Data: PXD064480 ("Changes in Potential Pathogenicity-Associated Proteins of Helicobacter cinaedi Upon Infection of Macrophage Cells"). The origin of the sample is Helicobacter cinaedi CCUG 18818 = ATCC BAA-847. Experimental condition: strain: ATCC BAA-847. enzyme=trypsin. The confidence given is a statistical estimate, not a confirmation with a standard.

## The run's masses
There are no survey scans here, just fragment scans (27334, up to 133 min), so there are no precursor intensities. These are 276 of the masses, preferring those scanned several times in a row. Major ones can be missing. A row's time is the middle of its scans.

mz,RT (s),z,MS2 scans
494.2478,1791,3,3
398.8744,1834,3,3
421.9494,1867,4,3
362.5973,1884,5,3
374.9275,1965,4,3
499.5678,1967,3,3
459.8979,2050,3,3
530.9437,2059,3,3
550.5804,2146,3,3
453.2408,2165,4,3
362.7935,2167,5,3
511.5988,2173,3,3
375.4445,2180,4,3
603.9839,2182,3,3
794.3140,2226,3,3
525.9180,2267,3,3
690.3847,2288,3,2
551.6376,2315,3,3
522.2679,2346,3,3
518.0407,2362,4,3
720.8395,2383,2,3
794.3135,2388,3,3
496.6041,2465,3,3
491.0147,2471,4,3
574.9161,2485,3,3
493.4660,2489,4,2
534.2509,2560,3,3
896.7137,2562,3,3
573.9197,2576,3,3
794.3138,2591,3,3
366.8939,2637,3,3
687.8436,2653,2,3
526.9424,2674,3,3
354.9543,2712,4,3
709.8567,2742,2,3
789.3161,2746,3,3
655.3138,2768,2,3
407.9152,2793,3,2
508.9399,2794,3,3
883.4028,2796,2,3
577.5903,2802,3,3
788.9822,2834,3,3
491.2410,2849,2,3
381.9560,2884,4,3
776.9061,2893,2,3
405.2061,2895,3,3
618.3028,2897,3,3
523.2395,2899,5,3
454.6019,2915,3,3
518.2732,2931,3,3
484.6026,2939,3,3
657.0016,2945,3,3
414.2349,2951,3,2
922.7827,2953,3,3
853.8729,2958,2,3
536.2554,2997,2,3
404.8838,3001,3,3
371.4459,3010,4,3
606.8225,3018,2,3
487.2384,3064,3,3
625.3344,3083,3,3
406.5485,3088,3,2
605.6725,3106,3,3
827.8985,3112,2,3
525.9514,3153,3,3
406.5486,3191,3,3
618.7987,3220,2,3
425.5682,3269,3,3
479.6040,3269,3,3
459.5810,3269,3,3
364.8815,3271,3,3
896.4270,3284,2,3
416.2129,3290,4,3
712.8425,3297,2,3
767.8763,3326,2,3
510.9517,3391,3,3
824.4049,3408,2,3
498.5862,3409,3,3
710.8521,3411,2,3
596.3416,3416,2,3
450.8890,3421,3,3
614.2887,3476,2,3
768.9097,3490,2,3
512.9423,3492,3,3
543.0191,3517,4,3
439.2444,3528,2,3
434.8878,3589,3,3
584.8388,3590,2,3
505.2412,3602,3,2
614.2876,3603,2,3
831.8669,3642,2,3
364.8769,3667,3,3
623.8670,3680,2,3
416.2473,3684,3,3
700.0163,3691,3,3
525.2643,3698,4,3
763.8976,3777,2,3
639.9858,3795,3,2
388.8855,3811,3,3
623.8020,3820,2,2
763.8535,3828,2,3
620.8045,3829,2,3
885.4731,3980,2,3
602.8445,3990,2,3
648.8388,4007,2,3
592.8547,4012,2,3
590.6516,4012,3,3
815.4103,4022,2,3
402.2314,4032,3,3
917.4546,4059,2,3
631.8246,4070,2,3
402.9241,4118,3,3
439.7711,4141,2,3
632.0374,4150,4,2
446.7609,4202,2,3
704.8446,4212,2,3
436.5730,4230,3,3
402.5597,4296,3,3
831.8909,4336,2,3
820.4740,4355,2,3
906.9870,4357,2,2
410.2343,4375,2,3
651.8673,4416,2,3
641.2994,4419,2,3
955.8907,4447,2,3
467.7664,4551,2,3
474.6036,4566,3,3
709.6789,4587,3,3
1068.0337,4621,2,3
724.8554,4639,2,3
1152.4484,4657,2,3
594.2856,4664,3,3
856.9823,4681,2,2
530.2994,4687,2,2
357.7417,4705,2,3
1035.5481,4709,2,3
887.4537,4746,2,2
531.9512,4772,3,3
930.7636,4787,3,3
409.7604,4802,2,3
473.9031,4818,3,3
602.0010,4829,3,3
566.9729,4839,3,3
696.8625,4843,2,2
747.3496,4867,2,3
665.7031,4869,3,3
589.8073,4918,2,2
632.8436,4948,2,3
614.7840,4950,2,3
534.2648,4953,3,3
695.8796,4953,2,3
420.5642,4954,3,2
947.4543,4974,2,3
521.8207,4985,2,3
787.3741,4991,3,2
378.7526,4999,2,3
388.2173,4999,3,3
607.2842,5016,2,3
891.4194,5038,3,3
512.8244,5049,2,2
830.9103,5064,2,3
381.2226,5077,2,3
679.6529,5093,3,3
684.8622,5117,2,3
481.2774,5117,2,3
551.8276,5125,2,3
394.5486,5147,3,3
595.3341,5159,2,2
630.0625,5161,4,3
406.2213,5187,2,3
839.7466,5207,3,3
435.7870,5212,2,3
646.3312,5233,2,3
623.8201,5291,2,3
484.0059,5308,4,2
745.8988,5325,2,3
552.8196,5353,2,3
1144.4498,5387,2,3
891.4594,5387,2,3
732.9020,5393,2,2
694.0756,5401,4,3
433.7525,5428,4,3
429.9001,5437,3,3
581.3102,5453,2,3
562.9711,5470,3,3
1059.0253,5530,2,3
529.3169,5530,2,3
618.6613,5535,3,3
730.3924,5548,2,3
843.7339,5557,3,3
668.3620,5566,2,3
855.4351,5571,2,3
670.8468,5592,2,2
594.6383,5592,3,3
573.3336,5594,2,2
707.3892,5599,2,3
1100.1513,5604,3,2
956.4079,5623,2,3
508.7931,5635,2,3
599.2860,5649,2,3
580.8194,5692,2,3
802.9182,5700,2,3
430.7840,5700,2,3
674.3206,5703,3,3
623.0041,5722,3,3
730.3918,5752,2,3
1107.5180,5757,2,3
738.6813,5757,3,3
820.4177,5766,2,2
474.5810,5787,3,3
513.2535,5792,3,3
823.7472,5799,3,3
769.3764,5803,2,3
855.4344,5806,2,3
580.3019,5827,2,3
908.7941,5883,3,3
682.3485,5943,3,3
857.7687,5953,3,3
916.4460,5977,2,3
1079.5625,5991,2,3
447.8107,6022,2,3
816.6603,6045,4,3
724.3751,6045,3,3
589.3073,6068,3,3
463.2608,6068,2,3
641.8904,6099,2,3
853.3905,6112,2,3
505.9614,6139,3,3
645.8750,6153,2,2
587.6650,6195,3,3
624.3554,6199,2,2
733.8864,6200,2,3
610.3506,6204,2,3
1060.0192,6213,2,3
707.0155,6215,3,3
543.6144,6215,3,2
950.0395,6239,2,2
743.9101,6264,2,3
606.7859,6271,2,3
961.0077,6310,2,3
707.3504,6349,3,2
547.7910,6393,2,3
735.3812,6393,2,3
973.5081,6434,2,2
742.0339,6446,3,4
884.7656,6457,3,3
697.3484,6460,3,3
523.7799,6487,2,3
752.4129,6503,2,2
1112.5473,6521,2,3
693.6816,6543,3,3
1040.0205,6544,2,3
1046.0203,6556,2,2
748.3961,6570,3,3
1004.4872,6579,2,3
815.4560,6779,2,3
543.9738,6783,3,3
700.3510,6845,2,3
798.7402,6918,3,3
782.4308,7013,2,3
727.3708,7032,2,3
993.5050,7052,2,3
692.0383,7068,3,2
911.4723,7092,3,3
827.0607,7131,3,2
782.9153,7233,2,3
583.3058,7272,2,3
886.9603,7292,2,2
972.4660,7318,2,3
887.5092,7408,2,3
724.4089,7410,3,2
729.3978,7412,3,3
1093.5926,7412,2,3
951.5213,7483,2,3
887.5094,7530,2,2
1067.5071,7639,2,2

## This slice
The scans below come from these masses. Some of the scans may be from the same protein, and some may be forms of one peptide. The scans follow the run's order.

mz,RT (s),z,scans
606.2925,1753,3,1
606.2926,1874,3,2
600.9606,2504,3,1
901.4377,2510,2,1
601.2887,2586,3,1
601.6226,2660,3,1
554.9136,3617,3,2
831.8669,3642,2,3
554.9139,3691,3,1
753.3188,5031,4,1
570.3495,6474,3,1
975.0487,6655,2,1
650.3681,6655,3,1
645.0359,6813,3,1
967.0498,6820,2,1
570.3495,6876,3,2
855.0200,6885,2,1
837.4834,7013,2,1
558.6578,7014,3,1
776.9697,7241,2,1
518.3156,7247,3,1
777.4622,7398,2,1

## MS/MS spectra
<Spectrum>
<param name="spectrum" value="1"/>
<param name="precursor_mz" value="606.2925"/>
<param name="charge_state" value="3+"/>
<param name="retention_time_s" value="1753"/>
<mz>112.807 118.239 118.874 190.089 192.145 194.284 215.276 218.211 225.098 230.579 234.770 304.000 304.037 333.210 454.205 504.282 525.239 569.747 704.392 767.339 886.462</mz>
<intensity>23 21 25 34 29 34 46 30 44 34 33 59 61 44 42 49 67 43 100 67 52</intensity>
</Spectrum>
Labelled peaks:
y(3) 333.21
y(5) 504.28
y(7) 704.39
b(2) 225.10
b(5) 454.21
b(6) 525.24
b(9) 767.34
y(9)-NH3 886.46
Peptide: SHSAAAQGGM[+15.9949]QASLGNSVK
P(correct): 90%
From: Fumarate reductase flavoprotein subunit (frdA, A0AAI8MPC7)

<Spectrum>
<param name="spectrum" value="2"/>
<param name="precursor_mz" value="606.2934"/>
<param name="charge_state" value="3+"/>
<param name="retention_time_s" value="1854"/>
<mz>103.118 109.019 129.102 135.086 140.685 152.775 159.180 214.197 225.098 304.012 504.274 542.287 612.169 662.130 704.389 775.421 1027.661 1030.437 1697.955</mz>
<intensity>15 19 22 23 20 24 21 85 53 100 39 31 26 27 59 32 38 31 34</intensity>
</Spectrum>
Same precursor as scan 1, but 2 min later. Recurring here: that scan's b(2), y(5) and y(7).
Labelled peaks:
y(5) 504.27
y(7) 704.39
y(8) 775.42
b(2) 225.10
y(1)-H2O 129.10
Peptide: SHSAAAQGGM[+15.9949]QASLGNSVK
P(correct): 60%
From: Fumarate reductase flavoprotein subunit (frdA, A0AAI8MPC7), if the peptide is right

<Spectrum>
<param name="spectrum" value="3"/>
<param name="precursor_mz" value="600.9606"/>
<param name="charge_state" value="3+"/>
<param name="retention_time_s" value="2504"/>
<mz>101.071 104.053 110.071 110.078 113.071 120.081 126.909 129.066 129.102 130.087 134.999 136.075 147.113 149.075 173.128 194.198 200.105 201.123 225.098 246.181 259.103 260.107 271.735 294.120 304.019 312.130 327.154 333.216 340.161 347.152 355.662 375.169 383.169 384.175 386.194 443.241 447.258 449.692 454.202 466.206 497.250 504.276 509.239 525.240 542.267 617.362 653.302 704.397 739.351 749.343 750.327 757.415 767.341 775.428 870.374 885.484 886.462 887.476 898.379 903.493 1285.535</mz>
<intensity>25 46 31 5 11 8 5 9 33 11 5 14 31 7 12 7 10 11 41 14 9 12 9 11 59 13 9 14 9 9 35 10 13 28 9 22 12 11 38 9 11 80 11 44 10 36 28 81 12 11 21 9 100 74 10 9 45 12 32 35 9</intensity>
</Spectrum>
Compared with scan 1, this peptide measures about 16.00 Da lighter. The peaks in common include scan 1's b(2), b(5), b(6), b(9), y(3), y(5) and y(7).
Labelled peaks:
y(1) 147.11
y(2) 246.18
y(3) 333.22
y(4) 447.26
y(5) 504.28
y(6) 617.36
y(7) 704.40
y(8) 775.43
y(9) 903.49
b(2) 225.10
b(3) 312.13
b(4) 383.17
b(5) 454.20
b(6) 525.24
b(7) 653.30
b(7)++ 327.15
b(8)++ 355.66
b(9) 767.34
b(9)++ 384.18
b(10) 898.38
b(10)++ 449.69
y(1)-H2O 129.10
y(1)-NH3 130.09
y(8)-H2O 757.42
y(9)-H2O 885.48
y(9)-NH3 886.46
y(9)-H2O++ 443.24
b(3)-H2O 294.12
b(8)-NH3++ 347.15
b(9)-H2O 749.34
b(9)-NH3 750.33
b(9)-H2O++ 375.17
a(6) 497.25
a(9) 739.35
int SL-CO 173.13
int AQ 200.11
int SL 201.12
int GNS 259.10
int MQ 260.11
imm. Q 101.07
imm. M 104.05
imm. H 110.07
Peptide: SHSAAAQGGMQASLGNSVK
P(correct): 99%
From: Fumarate reductase flavoprotein subunit (frdA, A0AAI8MPC7)

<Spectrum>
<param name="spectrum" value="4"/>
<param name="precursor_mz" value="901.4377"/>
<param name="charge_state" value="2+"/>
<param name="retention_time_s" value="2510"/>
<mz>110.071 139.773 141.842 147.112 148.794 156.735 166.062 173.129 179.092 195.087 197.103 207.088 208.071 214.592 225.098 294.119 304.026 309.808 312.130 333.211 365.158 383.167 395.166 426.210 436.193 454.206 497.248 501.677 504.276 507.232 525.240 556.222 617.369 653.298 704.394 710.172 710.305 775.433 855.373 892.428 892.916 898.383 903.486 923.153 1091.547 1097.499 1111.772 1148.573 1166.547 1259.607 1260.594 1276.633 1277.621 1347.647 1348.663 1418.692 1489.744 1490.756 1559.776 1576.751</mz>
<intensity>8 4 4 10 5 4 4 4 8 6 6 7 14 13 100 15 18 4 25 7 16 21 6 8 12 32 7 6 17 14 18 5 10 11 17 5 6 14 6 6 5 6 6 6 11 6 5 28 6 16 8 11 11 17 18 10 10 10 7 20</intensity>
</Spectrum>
Labelled peaks:
y(1) 147.11
y(3) 333.21
y(5) 504.28
y(6) 617.37
y(7) 704.39
y(8) 775.43
y(9) 903.49
y(11) 1091.55
y(12) 1148.57
y(13) 1276.63
y(14) 1347.65
y(15) 1418.69
y(16) 1489.74
y(17) 1576.75
b(2) 225.10
b(3) 312.13
b(4) 383.17
b(5) 454.21
b(6) 525.24
b(7) 653.30
b(10) 898.38
y(13)-NH3 1259.61
b(2)-H2O 207.09
b(3)-H2O 294.12
b(4)-H2O 365.16
b(5)-H2O 436.19
b(6)-H2O 507.23
a(2) 197.10
a(5) 426.21
a(6) 497.25
precursor-NH3++ 892.43
imm. H 110.07
y(16) M+1 1490.76
Peptide: SHSAAAQGGMQASLGNSVK isolated at M+1
P(correct): 99%
From: Fumarate reductase flavoprotein subunit (frdA, A0AAI8MPC7)

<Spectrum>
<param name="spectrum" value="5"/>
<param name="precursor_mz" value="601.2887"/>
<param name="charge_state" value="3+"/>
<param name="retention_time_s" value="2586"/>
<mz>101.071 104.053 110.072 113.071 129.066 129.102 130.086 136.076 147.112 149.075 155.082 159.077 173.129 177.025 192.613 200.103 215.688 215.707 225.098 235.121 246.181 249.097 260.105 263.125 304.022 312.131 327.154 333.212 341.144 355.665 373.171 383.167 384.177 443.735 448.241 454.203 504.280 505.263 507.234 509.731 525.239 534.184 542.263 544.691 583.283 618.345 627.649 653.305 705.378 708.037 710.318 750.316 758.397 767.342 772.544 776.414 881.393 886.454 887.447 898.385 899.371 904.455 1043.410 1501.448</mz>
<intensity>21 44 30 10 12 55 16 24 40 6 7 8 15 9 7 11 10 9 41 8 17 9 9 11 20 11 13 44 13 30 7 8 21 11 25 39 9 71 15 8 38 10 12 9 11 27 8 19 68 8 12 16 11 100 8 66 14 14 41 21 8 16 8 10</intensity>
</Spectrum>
Compared with scan 3, this peptide measures about 0.98 Da heavier. Shared peaks include that scan's b(7)++, b(8)++, b(9), b(9)++, b(10), y(1), y(2) and y(3). Shifted by that mass: that scan's y(4) to 448.24, y(5) to 505.26, y(6) to 618.35, y(7) to 705.38, y(8) to 776.41.
Labelled peaks:
y(1) 147.11
y(2) 246.18
y(3) 333.21
y(4) 448.24
y(5) 505.26
y(6) 618.35
y(7) 705.38
y(8) 776.41
b(2) 225.10
b(3) 312.13
b(4) 383.17
b(5) 454.20
b(6) 525.24
b(6)++ 263.13
b(7) 653.31
b(7)++ 327.15
b(8) 710.32
b(8)++ 355.67
b(9) 767.34
b(9)++ 384.18
b(10) 898.39
y(1)-H2O 129.10
y(1)-NH3 130.09
y(8)-H2O 758.40
y(9)-H2O 886.45
y(9)-NH3 887.45
y(9)-H2O++ 443.74
b(6)-H2O 507.23
b(9)-NH3 750.32
int SA 159.08
int AQ 200.10
int MQ 260.11
int SLGN[+0.9840] 373.17
imm. Q 101.07
imm. M 104.05
imm. H 110.07
Peptide: SHSAAAQGGMQASLGN[+0.9840]SVK
P(correct): 99%
From: Fumarate reductase flavoprotein subunit (frdA, A0AAI8MPC7)

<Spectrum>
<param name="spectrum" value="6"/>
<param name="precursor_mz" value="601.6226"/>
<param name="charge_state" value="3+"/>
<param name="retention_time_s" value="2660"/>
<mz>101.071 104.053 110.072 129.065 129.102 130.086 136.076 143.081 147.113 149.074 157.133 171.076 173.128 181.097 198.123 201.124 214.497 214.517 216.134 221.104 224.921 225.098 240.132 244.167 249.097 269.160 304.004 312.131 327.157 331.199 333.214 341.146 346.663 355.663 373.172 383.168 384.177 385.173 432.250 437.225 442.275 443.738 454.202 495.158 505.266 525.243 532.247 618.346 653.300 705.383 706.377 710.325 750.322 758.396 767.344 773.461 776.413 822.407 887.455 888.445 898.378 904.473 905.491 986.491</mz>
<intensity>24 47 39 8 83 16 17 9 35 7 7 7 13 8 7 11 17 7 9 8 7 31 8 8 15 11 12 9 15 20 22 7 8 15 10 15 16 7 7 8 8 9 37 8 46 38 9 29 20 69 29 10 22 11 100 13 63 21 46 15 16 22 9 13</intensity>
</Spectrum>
Labelled peaks:
y(1) 147.11
y(3) 333.21
y(5) 505.27
y(6) 618.35
y(7) 705.38
y(8) 776.41
y(9) 904.47
b(2) 225.10
b(3) 312.13
b(4) 383.17
b(5) 454.20
b(6) 525.24
b(7) 653.30
b(7)++ 327.16
b(8) 710.33
b(8)++ 355.66
b(9) 767.34
b(9)++ 384.18
b(10) 898.38
y(1)-H2O 129.10
y(1)-NH3 130.09
y(8)-H2O 758.40
y(9)-NH3 887.46
y(9)-H2O++ 443.74
b(8)-H2O++ 346.66
b(9)-NH3 750.32
int AA 143.08
int SL-CO 173.13
int SL 201.12
int SLGN[+0.9840] 373.17
imm. Q 101.07
imm. M 104.05
imm. H 110.07
Peptide: SHSAAAQGGMQASLGN[+0.9840]SVK isolated at M+1
P(correct): 90%
From: Fumarate reductase flavoprotein subunit (frdA, A0AAI8MPC7)

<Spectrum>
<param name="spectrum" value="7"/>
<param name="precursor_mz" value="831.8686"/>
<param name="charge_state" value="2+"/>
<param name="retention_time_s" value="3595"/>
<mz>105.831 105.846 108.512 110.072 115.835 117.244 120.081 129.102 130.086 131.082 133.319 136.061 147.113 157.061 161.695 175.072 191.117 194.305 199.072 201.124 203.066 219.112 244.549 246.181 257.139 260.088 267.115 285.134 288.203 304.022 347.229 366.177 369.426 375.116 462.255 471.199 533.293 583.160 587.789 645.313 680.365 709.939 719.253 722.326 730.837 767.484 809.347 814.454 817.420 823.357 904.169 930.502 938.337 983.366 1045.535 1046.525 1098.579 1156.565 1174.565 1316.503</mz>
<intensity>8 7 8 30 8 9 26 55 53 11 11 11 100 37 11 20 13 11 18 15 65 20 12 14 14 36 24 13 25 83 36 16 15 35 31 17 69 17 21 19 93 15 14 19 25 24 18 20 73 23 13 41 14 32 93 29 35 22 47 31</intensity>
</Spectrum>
Labelled peaks:
y(1) 147.11
y(2) 246.18
y(3) 347.23
y(4) 462.26
y(5) 533.29
y(6) 680.37
y(7) 817.42
y(8) 930.50
y(9) 1045.54
y(10) 1174.57
y(10)++ 587.79
y(13)++ 730.84
b(2) 203.07
b(3) 260.09
b(4) 375.12
b(9) 983.37
b(12) 1316.50
y(1)-H2O 129.10
y(1)-NH3 130.09
y(10)-H2O 1156.57
y(13)-NH3++ 722.33
a(2) 175.07
precursor-NH3++ 823.36
int FA-CO 191.12
int TV 201.12
int FA 219.11
int HF-CO 257.14
int HF 285.13
int DLH 366.18
int HFAD 471.20
imm. H 110.07
imm. F 120.08
Peptide: SDGDNEDLHFADTVK
P(correct): 99%
From: Fumarate reductase flavoprotein subunit (frdA, A0AAI8MPC7)

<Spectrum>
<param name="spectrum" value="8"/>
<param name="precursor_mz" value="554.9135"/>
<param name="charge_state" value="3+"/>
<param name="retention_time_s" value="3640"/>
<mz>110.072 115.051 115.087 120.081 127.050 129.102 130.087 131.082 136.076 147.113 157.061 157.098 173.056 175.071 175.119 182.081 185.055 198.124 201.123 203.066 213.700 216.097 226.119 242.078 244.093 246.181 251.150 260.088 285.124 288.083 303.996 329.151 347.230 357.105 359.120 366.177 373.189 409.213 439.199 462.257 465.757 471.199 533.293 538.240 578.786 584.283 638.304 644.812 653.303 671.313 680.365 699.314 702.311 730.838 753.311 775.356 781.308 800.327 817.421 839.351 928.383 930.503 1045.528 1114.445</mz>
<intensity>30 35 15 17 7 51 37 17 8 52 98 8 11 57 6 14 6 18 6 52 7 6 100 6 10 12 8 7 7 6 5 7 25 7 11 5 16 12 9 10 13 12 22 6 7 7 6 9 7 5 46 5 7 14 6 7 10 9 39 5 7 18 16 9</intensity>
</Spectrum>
Same neutral mass as scan 7, in a different charge state. Recurring here: scan 7's y(3), y(4), y(5), y(6), y(7), y(8), y(9) and y(13)++.
Labelled peaks:
y(1) 147.11
y(2) 246.18
y(3) 347.23
y(4) 462.26
y(5) 533.29
y(6) 680.37
y(7) 817.42
y(7)++ 409.21
y(8) 930.50
y(8)++ 465.76
y(9) 1045.53
y(11)++ 644.81
y(13)++ 730.84
b(2) 203.07
b(3) 260.09
y(1)-H2O 129.10
y(1)-NH3 130.09
y(10)-H2O++ 578.79
b(2)-H2O 185.06
b(3)-H2O 242.08
b(4)-H2O 357.11
a(2) 175.07
int DG 173.06
int TV 201.12
int NE-CO 216.10
int NE 244.09
int LH 251.15
int DGD 288.08
int DNE 359.12
int DLH 366.18
int HFAD 471.20
imm. H 110.07
imm. F 120.08
Peptide: SDGDNEDLHFADTVK
P(correct): 99%
From: Fumarate reductase flavoprotein subunit (frdA, A0AAI8MPC7)

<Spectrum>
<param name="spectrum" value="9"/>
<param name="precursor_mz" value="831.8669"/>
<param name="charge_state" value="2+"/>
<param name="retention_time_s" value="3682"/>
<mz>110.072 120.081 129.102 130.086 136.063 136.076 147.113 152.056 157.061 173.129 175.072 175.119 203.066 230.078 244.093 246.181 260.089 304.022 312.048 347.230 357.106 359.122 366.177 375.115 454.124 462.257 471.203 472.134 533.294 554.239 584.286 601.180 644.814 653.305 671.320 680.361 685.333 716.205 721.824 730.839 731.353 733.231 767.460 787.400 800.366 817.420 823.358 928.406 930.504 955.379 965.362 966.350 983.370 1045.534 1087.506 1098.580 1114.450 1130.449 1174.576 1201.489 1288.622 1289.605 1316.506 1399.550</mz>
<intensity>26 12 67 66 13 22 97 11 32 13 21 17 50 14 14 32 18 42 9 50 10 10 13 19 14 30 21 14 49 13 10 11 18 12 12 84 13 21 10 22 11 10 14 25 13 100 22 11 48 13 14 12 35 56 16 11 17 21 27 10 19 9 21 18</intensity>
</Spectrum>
The same neutral mass as scan 8, at another charge. The peaks in common include scan 8's y(4), y(5), y(6), y(7), y(8), y(9), y(11)++ and y(13)++.
Labelled peaks:
y(1) 147.11
y(2) 246.18
y(3) 347.23
y(4) 462.26
y(5) 533.29
y(6) 680.36
y(7) 817.42
y(8) 930.50
y(9) 1045.53
y(10) 1174.58
y(11) 1288.62
y(11)++ 644.81
y(13)++ 730.84
b(2) 203.07
b(3) 260.09
b(4) 375.12
b(7) 733.23
b(9) 983.37
b(10) 1130.45
b(11) 1201.49
b(12) 1316.51
y(1)-H2O 129.10
y(1)-NH3 130.09
y(13)-H2O++ 721.82
b(4)-H2O 357.11
b(5)-NH3 472.13
b(6)-NH3 601.18
b(7)-NH3 716.21
b(9)-H2O 965.36
b(9)-NH3 966.35
b(13)-H2O 1399.55
a(2) 175.07
a(9) 955.38
precursor-NH3++ 823.36
int DN 230.08
int NE 244.09
int DNE 359.12
int DLH 366.18
int HFAD 471.20
imm. H 110.07
imm. F 120.08
Peptide: SDGDNEDLHFADTVK
P(correct): 99%
From: Fumarate reductase flavoprotein subunit (frdA, A0AAI8MPC7)

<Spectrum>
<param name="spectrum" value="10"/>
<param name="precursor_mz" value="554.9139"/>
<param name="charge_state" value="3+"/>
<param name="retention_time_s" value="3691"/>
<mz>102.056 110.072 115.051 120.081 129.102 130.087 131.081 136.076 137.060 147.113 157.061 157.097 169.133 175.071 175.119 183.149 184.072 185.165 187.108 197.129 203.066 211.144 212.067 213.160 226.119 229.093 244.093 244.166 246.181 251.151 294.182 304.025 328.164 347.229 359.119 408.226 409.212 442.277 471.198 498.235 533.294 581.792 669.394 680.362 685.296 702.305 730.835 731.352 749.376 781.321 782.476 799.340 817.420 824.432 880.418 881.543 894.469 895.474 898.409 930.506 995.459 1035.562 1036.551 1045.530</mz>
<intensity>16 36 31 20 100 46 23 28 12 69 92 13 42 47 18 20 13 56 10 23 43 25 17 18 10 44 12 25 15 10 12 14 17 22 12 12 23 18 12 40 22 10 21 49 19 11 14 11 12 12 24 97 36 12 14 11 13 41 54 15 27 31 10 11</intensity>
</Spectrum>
The same neutral mass as scan 9, at another charge and at about the same time. Recurring here: scan 9's y(2), y(3), y(5), y(6), y(7), y(8), y(9) and y(13)++.
Labelled peaks:
y(1) 147.11
y(2) 246.18
y(3) 347.23
y(5) 533.29
y(6) 680.36
y(7) 817.42
y(7)++ 409.21
y(8) 930.51
y(9) 1045.53
y(13)++ 730.84
b(2) 203.07
y(1)-H2O 129.10
y(1)-NH3 130.09
a(2) 175.07
int DNE 359.12
int HFAD 471.20
imm. E 102.06
imm. H 110.07
imm. F 120.08
Peptide: SDGDNEDLHFADTVK
P(correct): 99%
From: Fumarate reductase flavoprotein subunit (frdA, A0AAI8MPC7)

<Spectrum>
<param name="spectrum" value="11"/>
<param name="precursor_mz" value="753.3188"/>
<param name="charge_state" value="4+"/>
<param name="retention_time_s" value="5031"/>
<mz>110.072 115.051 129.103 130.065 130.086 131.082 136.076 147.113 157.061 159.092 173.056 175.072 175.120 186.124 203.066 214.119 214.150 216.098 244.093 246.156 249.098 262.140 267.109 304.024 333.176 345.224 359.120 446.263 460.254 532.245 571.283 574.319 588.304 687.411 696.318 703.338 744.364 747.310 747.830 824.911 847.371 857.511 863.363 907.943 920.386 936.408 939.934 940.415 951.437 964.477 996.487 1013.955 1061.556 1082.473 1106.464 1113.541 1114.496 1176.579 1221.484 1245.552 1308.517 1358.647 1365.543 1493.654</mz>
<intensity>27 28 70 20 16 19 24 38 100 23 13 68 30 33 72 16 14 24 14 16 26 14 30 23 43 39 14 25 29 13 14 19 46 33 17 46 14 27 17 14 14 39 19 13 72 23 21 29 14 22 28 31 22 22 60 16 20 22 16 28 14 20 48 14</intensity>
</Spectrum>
Labelled peaks:
y(1) 175.12
y(2) 246.16
y(3) 345.22
y(4) 460.25
y(5) 588.30
y(6) 703.34
y(7) 863.36
y(8) 920.39
y(9) 1106.46
y(10) 1221.48
y(11) 1308.52
y(12) 1365.54
y(13) 1493.65
y(15)++ 847.37
y(17)++ 940.42
y(18)++ 1013.96
y(19)++ 1082.47
y(25)+++ 936.41
b(2) 203.07
y(5)-NH3 571.28
a(2) 175.07
int DG 173.06
int KG 186.12
int NE-CO 216.10
int NE 244.09
int DNE 359.12
imm. H 110.07
imm. W 159.09
Peptide: SDGDNEDLHFADTVKGSDWGC[+57.0215]DQDVAR isolated at M+1
P(correct): 90%
Alternative assignments: SDGDN[+0.9840]EDLHFADTVKGSDWGC[+57.0215]DQDVAR (prob. 10%)
A deamidated peptide is hard to tell from a heavier isotope of the unmodified one.
From: Fumarate reductase flavoprotein subunit (frdA, A0AAI8MPC7)

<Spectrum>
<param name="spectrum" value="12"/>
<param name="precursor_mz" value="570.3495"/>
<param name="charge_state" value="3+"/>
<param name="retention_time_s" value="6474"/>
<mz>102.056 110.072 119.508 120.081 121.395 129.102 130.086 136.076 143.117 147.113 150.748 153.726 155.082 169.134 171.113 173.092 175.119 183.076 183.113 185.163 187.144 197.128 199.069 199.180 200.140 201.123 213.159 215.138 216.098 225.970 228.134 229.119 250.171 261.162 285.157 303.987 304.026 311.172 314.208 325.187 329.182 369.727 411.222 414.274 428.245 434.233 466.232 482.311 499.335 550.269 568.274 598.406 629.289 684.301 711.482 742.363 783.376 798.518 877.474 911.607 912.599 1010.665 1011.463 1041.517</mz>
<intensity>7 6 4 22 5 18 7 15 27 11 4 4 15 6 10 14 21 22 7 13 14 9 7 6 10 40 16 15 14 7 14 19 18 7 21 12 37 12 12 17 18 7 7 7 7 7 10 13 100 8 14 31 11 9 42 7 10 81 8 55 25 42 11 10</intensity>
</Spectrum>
Labelled peaks:
y(1) 175.12
y(4) 499.34
y(4)++ 250.17
y(5) 598.41
y(6) 711.48
y(7) 798.52
y(8) 911.61
y(9) 1010.67
y(4)-NH3 482.31
b(2)-H2O 183.08
b(6)-H2O 568.27
a(1) 102.06
a(2) 173.09
int GL-CO 143.12
int VP-CO 169.13
int GL 171.11
int LS-H2O 183.11
int IV-CO 185.16
int TI-CO 187.14
int VP 197.13
int LN-CO 200.14
int LS 201.12
int IV 213.16
int TI 215.14
int NT 216.10
int LN 228.13
int GLN 285.16
int LNT-H2O 311.17
int TIV 314.21
int LNT 329.18
Peptide: EAGLNTIVLSLVPVKR
P(correct): 90%
From: Fumarate reductase flavoprotein subunit (frdA, A0AAI8MPC7)

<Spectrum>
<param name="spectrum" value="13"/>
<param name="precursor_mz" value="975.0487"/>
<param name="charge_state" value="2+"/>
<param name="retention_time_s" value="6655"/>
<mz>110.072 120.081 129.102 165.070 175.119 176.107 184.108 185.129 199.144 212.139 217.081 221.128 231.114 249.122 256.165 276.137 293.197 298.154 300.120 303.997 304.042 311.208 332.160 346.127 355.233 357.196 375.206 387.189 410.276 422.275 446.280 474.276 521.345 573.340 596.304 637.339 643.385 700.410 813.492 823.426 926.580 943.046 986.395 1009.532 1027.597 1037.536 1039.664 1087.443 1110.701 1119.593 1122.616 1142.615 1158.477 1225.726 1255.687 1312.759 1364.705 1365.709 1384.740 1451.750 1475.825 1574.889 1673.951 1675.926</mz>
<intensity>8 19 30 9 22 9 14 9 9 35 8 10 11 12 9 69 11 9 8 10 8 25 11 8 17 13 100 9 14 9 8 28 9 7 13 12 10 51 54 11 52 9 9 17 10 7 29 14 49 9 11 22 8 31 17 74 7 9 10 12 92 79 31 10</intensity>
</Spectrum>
Labelled peaks:
y(1) 175.12
y(7) 643.39
y(8) 700.41
y(9) 813.49
y(10) 926.58
y(11) 1039.66
y(12) 1110.70
y(13) 1225.73
y(14) 1312.76
y(15) 1475.83
y(16) 1574.89
y(17) 1673.95
b(2) 276.14
b(3) 375.21
b(4) 474.28
b(5) 637.34
b(2)-CH4SO 212.14
b(3)-CH4SO 311.21
b(3)-H2O 357.20
b(4)-CH4SO 410.28
b(5)-CH4SO 573.34
a(4) 446.28
precursor-CH4SO++ 943.05
int VV 199.14
int LAGL 355.23
Peptide: M[+15.9949]KVVYSDALIIGGGLAGLR
P(correct): 99%
From: Fumarate reductase flavoprotein subunit (frdA, A0AAI8MPC7)
Probable second peptide in the scan: ALSDISNQLSVQVSSQFK [z=2] - b(2) 185.13, b(4) 387.19, y(5) 596.30, y(7) 823.43, y(9) 1009.53, y(10) 1122.62, y(13) 1451.75

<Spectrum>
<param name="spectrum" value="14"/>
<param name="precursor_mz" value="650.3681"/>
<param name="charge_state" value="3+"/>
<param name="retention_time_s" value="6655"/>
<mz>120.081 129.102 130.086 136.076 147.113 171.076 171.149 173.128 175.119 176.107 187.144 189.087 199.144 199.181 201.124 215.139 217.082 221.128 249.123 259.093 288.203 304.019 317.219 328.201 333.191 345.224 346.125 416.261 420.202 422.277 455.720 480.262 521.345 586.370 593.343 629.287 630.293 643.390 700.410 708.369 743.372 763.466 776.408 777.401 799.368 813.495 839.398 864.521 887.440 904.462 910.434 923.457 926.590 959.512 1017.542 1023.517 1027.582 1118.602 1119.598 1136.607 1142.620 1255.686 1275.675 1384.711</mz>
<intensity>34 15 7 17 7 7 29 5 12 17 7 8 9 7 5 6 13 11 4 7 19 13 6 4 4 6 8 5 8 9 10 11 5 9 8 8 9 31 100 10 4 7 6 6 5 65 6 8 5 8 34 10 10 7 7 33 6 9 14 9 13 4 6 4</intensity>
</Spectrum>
The same neutral mass as scan 13, at another charge and at about the same time. Shared peaks include that scan's y(1), y(7), y(8) and y(9).
Labelled peaks:
y(1) 175.12
y(2) 288.20
y(3) 345.22
y(4) 416.26
y(6) 586.37
y(7) 643.39
y(8) 700.41
y(9) 813.50
b(7) 839.40
b(7)++ 420.20
b(8) 910.43
b(8)++ 455.72
b(9) 1023.52
b(10) 1136.61
y(3)-NH3 328.20
b(10)-H2O 1118.60
int VV-CO 171.15
int VV 199.14
imm. Y 136.08
Peptide: M[+15.9949]KVVYSDALIIGGGLAGLR
P(correct): 99%
From: Fumarate reductase flavoprotein subunit (frdA, A0AAI8MPC7)
Probable second peptide in the scan: FTTSEEIDYTIEVFKK [z=3] - y(1) 147.11, b(2) 249.12, y(3) 422.28, y(4) 521.35, y(6) 763.47, y(7) 864.52, y(8) 1027.58, y(10) 1255.69

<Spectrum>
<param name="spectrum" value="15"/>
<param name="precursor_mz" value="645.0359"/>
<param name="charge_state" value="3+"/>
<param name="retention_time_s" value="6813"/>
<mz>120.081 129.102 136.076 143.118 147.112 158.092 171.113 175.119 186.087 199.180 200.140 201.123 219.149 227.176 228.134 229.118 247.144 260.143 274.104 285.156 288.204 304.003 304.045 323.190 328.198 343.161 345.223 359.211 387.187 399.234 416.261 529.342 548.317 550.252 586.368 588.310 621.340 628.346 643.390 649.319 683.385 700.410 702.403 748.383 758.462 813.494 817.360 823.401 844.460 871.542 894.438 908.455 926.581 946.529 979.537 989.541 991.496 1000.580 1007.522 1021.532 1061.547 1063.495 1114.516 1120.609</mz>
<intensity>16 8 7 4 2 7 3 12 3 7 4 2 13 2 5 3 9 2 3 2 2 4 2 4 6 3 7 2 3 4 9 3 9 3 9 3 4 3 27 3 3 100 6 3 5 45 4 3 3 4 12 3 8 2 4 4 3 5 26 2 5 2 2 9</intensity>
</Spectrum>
Against scan 14, the neutral mass is about 16.00 Da lighter. The peaks in common include that scan's y(1), y(2), y(3), y(4), y(6), y(7), y(8) and y(9). Moved by the same mass: scan 14's b(7) to 823.40, b(8) to 894.44, b(9) to 1007.52, b(10) to 1120.61.
Labelled peaks:
y(1) 175.12
y(2) 288.20
y(3) 345.22
y(4) 416.26
y(5) 529.34
y(6) 586.37
y(7) 643.39
y(8) 700.41
y(9) 813.49
y(10) 926.58
b(2) 260.14
b(3) 359.21
b(5) 621.34
b(7) 823.40
b(8) 894.44
b(9) 1007.52
b(10) 1120.61
y(1)-NH3 158.09
y(3)-NH3 328.20
y(4)-NH3 399.23
y(8)-NH3 683.39
int IG-CO 143.12
int IG 171.11
int LI-CO 199.18
int LI 227.18
int IGG 228.13
int SDA 274.10
int IGGG 285.16
int SDAL 387.19
imm. Y 136.08
Peptide: MKVVYSDALIIGGGLAGLR
P(correct): 99%
From: Fumarate reductase flavoprotein subunit (frdA, A0AAI8MPC7)
Probable second peptide in the scan: VFITDDDKELLPPYLR [z=3] - b(2) 247.14, y(4) 548.32, y(7) 871.54, y(8) 1000.58, b(9) 1063.50

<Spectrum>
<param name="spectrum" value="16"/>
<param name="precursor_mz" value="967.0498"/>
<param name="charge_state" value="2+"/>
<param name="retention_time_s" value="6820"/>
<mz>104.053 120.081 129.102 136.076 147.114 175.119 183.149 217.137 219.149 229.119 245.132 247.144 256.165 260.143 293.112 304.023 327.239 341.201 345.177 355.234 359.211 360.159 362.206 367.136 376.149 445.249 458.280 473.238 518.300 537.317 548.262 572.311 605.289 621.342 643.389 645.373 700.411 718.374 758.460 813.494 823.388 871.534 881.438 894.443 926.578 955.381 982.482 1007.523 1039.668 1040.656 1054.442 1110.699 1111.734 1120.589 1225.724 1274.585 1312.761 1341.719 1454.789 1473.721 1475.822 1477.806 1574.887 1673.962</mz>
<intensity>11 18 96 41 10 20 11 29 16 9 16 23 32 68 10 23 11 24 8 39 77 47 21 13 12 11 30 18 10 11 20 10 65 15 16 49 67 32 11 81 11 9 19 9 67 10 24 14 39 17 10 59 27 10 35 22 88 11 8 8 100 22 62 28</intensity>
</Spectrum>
Same neutral mass as scan 15, in a different charge state and at about the same time. Recurring here: scan 15's b(5), b(8), b(9), y(1), y(7), y(8), y(9) and y(10).
Labelled peaks:
y(1) 175.12
y(7) 643.39
y(8) 700.41
y(9) 813.49
y(10) 926.58
y(11) 1039.67
y(12) 1110.70
y(13) 1225.72
y(14) 1312.76
y(15) 1475.82
y(16) 1574.89
y(17) 1673.96
b(2) 260.14
b(3) 359.21
b(4) 458.28
b(5) 621.34
b(8) 894.44
b(9) 1007.52
b(3)-H2O 341.20
int KVV 327.24
int LAGL 355.23
int VVY 362.21
imm. M 104.05
imm. Y 136.08
Peptide: MKVVYSDALIIGGGLAGLR
P(correct): 99%
From: Fumarate reductase flavoprotein subunit (frdA, A0AAI8MPC7)

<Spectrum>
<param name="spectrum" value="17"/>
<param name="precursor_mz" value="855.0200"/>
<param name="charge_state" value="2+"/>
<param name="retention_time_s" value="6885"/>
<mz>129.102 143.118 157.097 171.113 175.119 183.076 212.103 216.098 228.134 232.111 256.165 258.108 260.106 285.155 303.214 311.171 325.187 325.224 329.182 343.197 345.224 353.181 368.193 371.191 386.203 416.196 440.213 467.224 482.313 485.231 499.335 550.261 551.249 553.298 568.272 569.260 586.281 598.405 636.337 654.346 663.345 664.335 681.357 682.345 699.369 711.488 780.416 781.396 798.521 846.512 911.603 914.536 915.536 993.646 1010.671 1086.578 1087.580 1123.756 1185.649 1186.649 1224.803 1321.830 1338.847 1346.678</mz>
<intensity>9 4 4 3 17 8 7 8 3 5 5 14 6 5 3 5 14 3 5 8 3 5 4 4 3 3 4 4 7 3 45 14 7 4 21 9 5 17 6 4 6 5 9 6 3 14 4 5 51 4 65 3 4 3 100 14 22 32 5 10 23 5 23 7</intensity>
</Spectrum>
The same neutral mass as scan 12, in a different charge state, but 7 min later. Shared peaks include that scan's y(1), y(4), y(5), y(6), y(7), y(8) and y(9).
Labelled peaks:
y(1) 175.12
y(2) 303.21
y(4) 499.34
y(5) 598.41
y(6) 711.49
y(7) 798.52
y(8) 911.60
y(9) 1010.67
y(10) 1123.76
y(11) 1224.80
y(12) 1338.85
b(3) 258.11
b(4) 371.19
b(5) 485.23
b(6) 586.28
b(7) 699.37
y(4)-NH3 482.31
y(9)-NH3 993.65
y(12)-NH3 1321.83
b(2)-H2O 183.08
b(4)-H2O 353.18
b(5)-H2O 467.22
b(6)-H2O 568.27
b(6)-NH3 569.26
b(7)-H2O 681.36
b(7)-NH3 682.35
a(4) 343.20
precursor-NH3++ 846.51
int GL-CO 143.12
int GL 171.11
int NT 216.10
int LN 228.13
int GLN 285.16
int LNT-H2O 311.17
int PVK 325.22
int LNT 329.18
int GLNT 386.20
Peptide: EAGLNTIVLSLVPVKR
P(correct): 99%
From: Fumarate reductase flavoprotein subunit (frdA, A0AAI8MPC7)

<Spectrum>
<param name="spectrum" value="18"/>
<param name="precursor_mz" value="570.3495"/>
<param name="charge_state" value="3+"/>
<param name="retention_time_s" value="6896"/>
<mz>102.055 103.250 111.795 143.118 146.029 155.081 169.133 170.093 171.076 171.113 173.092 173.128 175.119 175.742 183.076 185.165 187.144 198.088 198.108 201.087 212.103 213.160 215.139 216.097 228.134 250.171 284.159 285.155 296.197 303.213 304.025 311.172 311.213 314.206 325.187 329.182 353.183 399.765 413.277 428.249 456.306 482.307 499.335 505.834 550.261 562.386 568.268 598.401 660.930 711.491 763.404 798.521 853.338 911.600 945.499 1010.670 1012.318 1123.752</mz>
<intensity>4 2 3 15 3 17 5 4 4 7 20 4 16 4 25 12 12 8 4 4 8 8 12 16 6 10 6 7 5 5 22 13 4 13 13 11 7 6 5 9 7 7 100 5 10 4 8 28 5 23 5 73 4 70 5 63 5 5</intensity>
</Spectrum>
The same precursor as scan 12, but 7 min later. Recurring here: that scan's y(1), y(4), y(4)++, y(5), y(6), y(7), y(8) and y(9).
Labelled peaks:
y(1) 175.12
y(2) 303.21
y(4) 499.34
y(4)++ 250.17
y(5) 598.40
y(6) 711.49
y(7) 798.52
y(7)++ 399.77
y(8) 911.60
y(8)++ 456.31
y(9) 1010.67
y(9)++ 505.83
y(10) 1123.75
y(10)++ 562.39
b(2) 201.09
y(4)-NH3 482.31
y(12)-H2O++ 660.93
b(2)-H2O 183.08
b(4)-H2O 353.18
b(6)-H2O 568.27
a(1) 102.06
a(2) 173.09
int GL-CO 143.12
int GL 171.11
int IV-CO 185.17
int TI-CO 187.14
int NT-H2O 198.09
int IV 213.16
int TI 215.14
int NT 216.10
int LN 228.13
int GLN 285.16
int VPV 296.20
int LNT-H2O 311.17
int TIV 314.21
int LNT 329.18
int IVLS 413.28
int NTIV 428.25
Peptide: EAGLNTIVLSLVPVKR
P(correct): 99%
From: Fumarate reductase flavoprotein subunit (frdA, A0AAI8MPC7)

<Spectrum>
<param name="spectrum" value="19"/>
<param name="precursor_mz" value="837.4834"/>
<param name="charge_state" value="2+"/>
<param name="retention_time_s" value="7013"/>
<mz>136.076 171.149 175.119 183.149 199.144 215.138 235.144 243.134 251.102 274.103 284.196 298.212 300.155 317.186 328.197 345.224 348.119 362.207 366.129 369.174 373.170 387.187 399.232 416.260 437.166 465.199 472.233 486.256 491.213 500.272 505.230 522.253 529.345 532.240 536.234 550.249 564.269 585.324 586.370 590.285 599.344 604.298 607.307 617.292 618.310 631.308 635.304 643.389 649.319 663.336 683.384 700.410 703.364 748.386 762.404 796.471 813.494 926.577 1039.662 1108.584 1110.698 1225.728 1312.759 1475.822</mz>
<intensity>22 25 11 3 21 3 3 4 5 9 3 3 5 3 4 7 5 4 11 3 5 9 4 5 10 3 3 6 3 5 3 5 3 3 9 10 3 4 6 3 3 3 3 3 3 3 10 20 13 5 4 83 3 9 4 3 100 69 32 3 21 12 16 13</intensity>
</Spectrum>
Against scan 16, the neutral mass is about 259.13 Da lighter. Shared peaks include that scan's y(8), y(9), y(10), y(11), y(12), y(13), y(14) and y(15). Moved by the same mass: that scan's b(4) to 199.14 (b(2) here), b(5) to 362.21 (b(3) here), b(8) to 635.30 (b(6) here), b(9) to 748.39 (b(7) here).
Labelled peaks:
y(1) 175.12
y(3) 345.22
y(4) 416.26
y(5) 529.35
y(6) 586.37
y(7) 643.39
y(8) 700.41
y(9) 813.49
y(10) 926.58
y(11) 1039.66
y(12) 1110.70
y(13) 1225.73
y(14) 1312.76
y(15) 1475.82
b(2) 199.14
b(3) 362.21
b(5) 564.27
b(6) 635.30
b(7) 748.39
y(3)-NH3 328.20
y(4)-NH3 399.23
y(8)-NH3 683.38
y(9)-NH3 796.47
b(6)-H2O 617.29
a(2) 171.15
a(6) 607.31
int YS 251.10
int SDA 274.10
int IIG 284.20
int ALI 298.21
int DAL 300.16
int YSD-H2O 348.12
int YSD 366.13
int SDAL 387.19
int YSDA 437.17
int VYSD 465.20
imm. Y 136.08
Peptide: VVYSDALIIGGGLAGLR
P(correct): 99%
From: Fumarate reductase flavoprotein subunit (frdA, A0AAI8MPC7)

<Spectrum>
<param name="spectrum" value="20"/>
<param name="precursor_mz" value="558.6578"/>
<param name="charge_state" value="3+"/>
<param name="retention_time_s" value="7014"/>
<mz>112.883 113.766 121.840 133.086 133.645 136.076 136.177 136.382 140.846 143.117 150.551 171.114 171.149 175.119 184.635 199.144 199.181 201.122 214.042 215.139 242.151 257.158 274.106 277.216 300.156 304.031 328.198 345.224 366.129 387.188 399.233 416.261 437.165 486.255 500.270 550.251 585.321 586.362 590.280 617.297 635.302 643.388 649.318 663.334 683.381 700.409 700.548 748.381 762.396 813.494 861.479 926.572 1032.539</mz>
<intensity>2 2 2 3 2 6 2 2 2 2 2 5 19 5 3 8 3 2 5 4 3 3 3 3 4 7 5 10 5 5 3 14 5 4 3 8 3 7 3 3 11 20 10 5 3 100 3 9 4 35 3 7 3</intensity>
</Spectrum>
The same neutral mass as scan 19, at another charge and at about the same time. Shared peaks include that scan's y(1), y(3), y(4), y(6), y(7), y(8), y(9) and y(10).
Labelled peaks:
y(1) 175.12
y(3) 345.22
y(4) 416.26
y(6) 586.36
y(7) 643.39
y(8) 700.41
y(9) 813.49
y(10) 926.57
b(2) 199.14
b(6) 635.30
b(7) 748.38
b(8) 861.48
y(3)-NH3 328.20
y(4)-NH3 399.23
y(8)-NH3 683.38
b(6)-H2O 617.30
a(2) 171.15
int IG-CO 143.12
int IG 171.11
int GLA 242.15
int DAL 300.16
int YSD 366.13
int SDAL 387.19
int YSDA 437.17
imm. Y 136.08
Peptide: VVYSDALIIGGGLAGLR
P(correct): 99%
From: Fumarate reductase flavoprotein subunit (frdA, A0AAI8MPC7)

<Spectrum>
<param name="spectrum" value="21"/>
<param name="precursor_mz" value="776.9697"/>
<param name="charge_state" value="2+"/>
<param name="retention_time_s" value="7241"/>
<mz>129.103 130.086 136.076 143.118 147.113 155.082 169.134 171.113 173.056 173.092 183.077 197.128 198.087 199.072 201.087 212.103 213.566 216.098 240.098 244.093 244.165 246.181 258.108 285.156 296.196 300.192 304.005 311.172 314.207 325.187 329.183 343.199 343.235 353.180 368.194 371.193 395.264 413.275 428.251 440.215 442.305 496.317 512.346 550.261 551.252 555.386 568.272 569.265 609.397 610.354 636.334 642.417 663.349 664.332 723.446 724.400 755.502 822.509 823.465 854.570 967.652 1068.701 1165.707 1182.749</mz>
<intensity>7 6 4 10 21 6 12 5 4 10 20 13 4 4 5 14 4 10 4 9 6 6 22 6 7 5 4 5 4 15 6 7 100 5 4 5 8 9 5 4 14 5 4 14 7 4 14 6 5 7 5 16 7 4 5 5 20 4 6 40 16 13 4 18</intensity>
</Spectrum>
Against scan 17, this peptide measures about 156.10 Da lighter. The peaks in common include that scan's b(3) and b(4). Shifted by that mass: scan 17's y(2) to 147.11 (y(1) here), y(4) to 343.24 (y(3) here), y(5) to 442.31 (y(4) here), y(6) to 555.39 (y(5) here), y(7) to 642.42 (y(6) here).
Labelled peaks:
y(1) 147.11
y(2) 246.18
y(3) 343.24
y(4) 442.31
y(5) 555.39
y(6) 642.42
y(7) 755.50
y(8) 854.57
y(9) 967.65
y(10) 1068.70
y(11) 1182.75
b(2) 201.09
b(3) 258.11
b(4) 371.19
y(1)-H2O 129.10
y(1)-NH3 130.09
b(2)-H2O 183.08
b(3)-H2O 240.10
b(4)-H2O 353.18
b(6)-H2O 568.27
a(2) 173.09
a(4) 343.20
int GL-CO 143.12
int VP-CO 169.13
int GL 171.11
int VP 197.13
int NT-H2O 198.09
int NT 216.10
int GLN 285.16
int VPV 296.20
int VLS 300.19
int LNT-H2O 311.17
int TIV 314.21
int LNT 329.18
int IVLS 413.28
int NTIV 428.25
Peptide: EAGLNTIVLSLVPVK
P(correct): 99%
From: Fumarate reductase flavoprotein subunit (frdA, A0AAI8MPC7)

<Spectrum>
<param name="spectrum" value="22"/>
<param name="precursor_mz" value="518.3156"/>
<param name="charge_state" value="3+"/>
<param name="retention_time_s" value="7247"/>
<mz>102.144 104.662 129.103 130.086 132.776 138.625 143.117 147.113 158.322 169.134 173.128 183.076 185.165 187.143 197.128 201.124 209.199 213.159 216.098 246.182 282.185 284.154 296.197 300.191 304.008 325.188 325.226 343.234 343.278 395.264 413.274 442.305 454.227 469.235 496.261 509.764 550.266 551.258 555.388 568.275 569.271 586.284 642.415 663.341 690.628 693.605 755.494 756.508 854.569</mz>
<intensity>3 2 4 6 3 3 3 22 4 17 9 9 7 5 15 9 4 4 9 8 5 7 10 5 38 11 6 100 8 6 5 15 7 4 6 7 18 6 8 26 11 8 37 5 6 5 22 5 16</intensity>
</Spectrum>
Same neutral mass as scan 21, in a different charge state and at about the same time. Recurring here: that scan's y(1), y(2), y(3), y(4), y(5), y(6) and y(8).
Labelled peaks:
y(1) 147.11
y(2) 246.18
y(3) 343.23
y(4) 442.31
y(5) 555.39
y(6) 642.42
y(8) 854.57
b(6) 586.28
y(1)-H2O 129.10
y(1)-NH3 130.09
y(3)-H2O 325.23
b(2)-H2O 183.08
b(6)-H2O 568.28
int VP-CO 169.13
int LS-CO 173.13
int IV-CO 185.17
int VP 197.13
int LS 201.12
int IV 213.16
int NT 216.10
int VPV 296.20
int VLS 300.19
int IVLS 413.27
Peptide: EAGLNTIVLSLVPVK
P(correct): 99%
From: Fumarate reductase flavoprotein subunit (frdA, A0AAI8MPC7)

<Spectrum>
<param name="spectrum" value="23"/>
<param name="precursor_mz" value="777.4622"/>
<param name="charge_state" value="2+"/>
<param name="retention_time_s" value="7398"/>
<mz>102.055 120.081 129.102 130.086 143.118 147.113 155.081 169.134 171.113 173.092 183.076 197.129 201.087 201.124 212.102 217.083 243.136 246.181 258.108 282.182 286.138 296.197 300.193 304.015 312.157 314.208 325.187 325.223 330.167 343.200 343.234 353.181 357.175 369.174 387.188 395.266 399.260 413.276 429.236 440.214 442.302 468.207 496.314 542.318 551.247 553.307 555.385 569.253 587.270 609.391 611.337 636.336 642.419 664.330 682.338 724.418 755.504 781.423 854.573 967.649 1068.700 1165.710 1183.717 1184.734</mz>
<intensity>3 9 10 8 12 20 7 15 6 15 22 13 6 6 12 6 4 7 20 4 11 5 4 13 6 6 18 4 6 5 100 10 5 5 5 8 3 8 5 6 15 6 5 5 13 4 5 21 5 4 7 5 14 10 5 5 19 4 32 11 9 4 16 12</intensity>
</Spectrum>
Compared with scan 22, the neutral mass is about 0.98 Da heavier. The peaks in common include scan 22's y(1), y(2), y(3), y(4), y(5), y(6) and y(8). Moved by the same mass: scan 22's b(6) to 587.27.
Labelled peaks:
y(1) 147.11
y(2) 246.18
y(3) 343.23
y(4) 442.30
y(5) 555.39
y(6) 642.42
y(7) 755.50
y(8) 854.57
y(9) 967.65
y(10) 1068.70
b(2) 201.09
b(3) 258.11
b(6) 587.27
y(1)-H2O 129.10
y(1)-NH3 130.09
y(3)-H2O 325.22
y(11)-H2O 1165.71
b(2)-H2O 183.08
b(4)-H2O 353.18
b(5)-H2O 468.21
b(6)-H2O 569.25
b(7)-H2O 682.34
a(1) 102.06
a(2) 173.09
int GL-CO 143.12
int VP-CO 169.13
int GL 171.11
int VP 197.13
int LS 201.12
int N[+0.9840]T 217.08
int VLS-H2O 282.18
int GLN[+0.9840] 286.14
int VPV 296.20
int VLS 300.19
int LN[+0.9840]T-H2O 312.16
int TIV 314.21
int LN[+0.9840]T 330.17
int AGLN[+0.9840] 357.18
int GLN[+0.9840]T 387.19
int IVLS 413.28
int N[+0.9840]TIV 429.24
Peptide: EAGLN[+0.9840]TIVLSLVPVK
P(correct): 99%
From: Fumarate reductase flavoprotein subunit (frdA, A0AAI8MPC7)

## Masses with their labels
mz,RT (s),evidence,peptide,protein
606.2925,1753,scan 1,SHSAAAQGGM[+15.9949]QASLGNSVK,frdA
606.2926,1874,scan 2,SHSAAAQGGM[+15.9949]QASLGNSVK (uncertain),"frdA, if the peptide is right"
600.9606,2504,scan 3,SHSAAAQGGMQASLGNSVK,frdA
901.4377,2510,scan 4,SHSAAAQGGMQASLGNSVK isolated at M+1,frdA
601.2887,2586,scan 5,SHSAAAQGGMQASLGN[+0.9840]SVK,frdA
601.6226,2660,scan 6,SHSAAAQGGMQASLGN[+0.9840]SVK isolated at M+1,frdA
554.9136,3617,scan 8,SDGDNEDLHFADTVK,frdA
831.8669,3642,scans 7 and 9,SDGDNEDLHFADTVK,frdA
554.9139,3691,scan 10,SDGDNEDLHFADTVK,frdA
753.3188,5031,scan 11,SDGDNEDLHFADTVKGSDWGC[+57.0215]DQDVAR isolated at M+1,frdA
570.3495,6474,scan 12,EAGLNTIVLSLVPVKR,frdA
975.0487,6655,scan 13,M[+15.9949]KVVYSDALIIGGGLAGLR,frdA
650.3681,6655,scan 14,M[+15.9949]KVVYSDALIIGGGLAGLR,frdA
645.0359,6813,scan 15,MKVVYSDALIIGGGLAGLR,frdA
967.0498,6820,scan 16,MKVVYSDALIIGGGLAGLR,frdA
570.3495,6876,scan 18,EAGLNTIVLSLVPVKR,frdA
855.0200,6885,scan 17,EAGLNTIVLSLVPVKR,frdA
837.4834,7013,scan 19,VVYSDALIIGGGLAGLR,frdA
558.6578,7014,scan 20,VVYSDALIIGGGLAGLR,frdA
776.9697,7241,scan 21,EAGLNTIVLSLVPVK,frdA
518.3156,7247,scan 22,EAGLNTIVLSLVPVK,frdA
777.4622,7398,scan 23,EAGLN[+0.9840]TIVLSLVPVK,frdA

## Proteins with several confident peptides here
- Scans 1, 3, 4, 5, 6, 7, 8, 9, 10, 11, 12, 13, 14, 15, 16, 17, 18, 19, 20, 21, 22 and 23: 7 peptides of Fumarate reductase flavoprotein subunit (frdA, A0AAI8MPC7). These scans cover residues 1-19 and 26-87 of its 658 residues. Scan 2 may belong here too.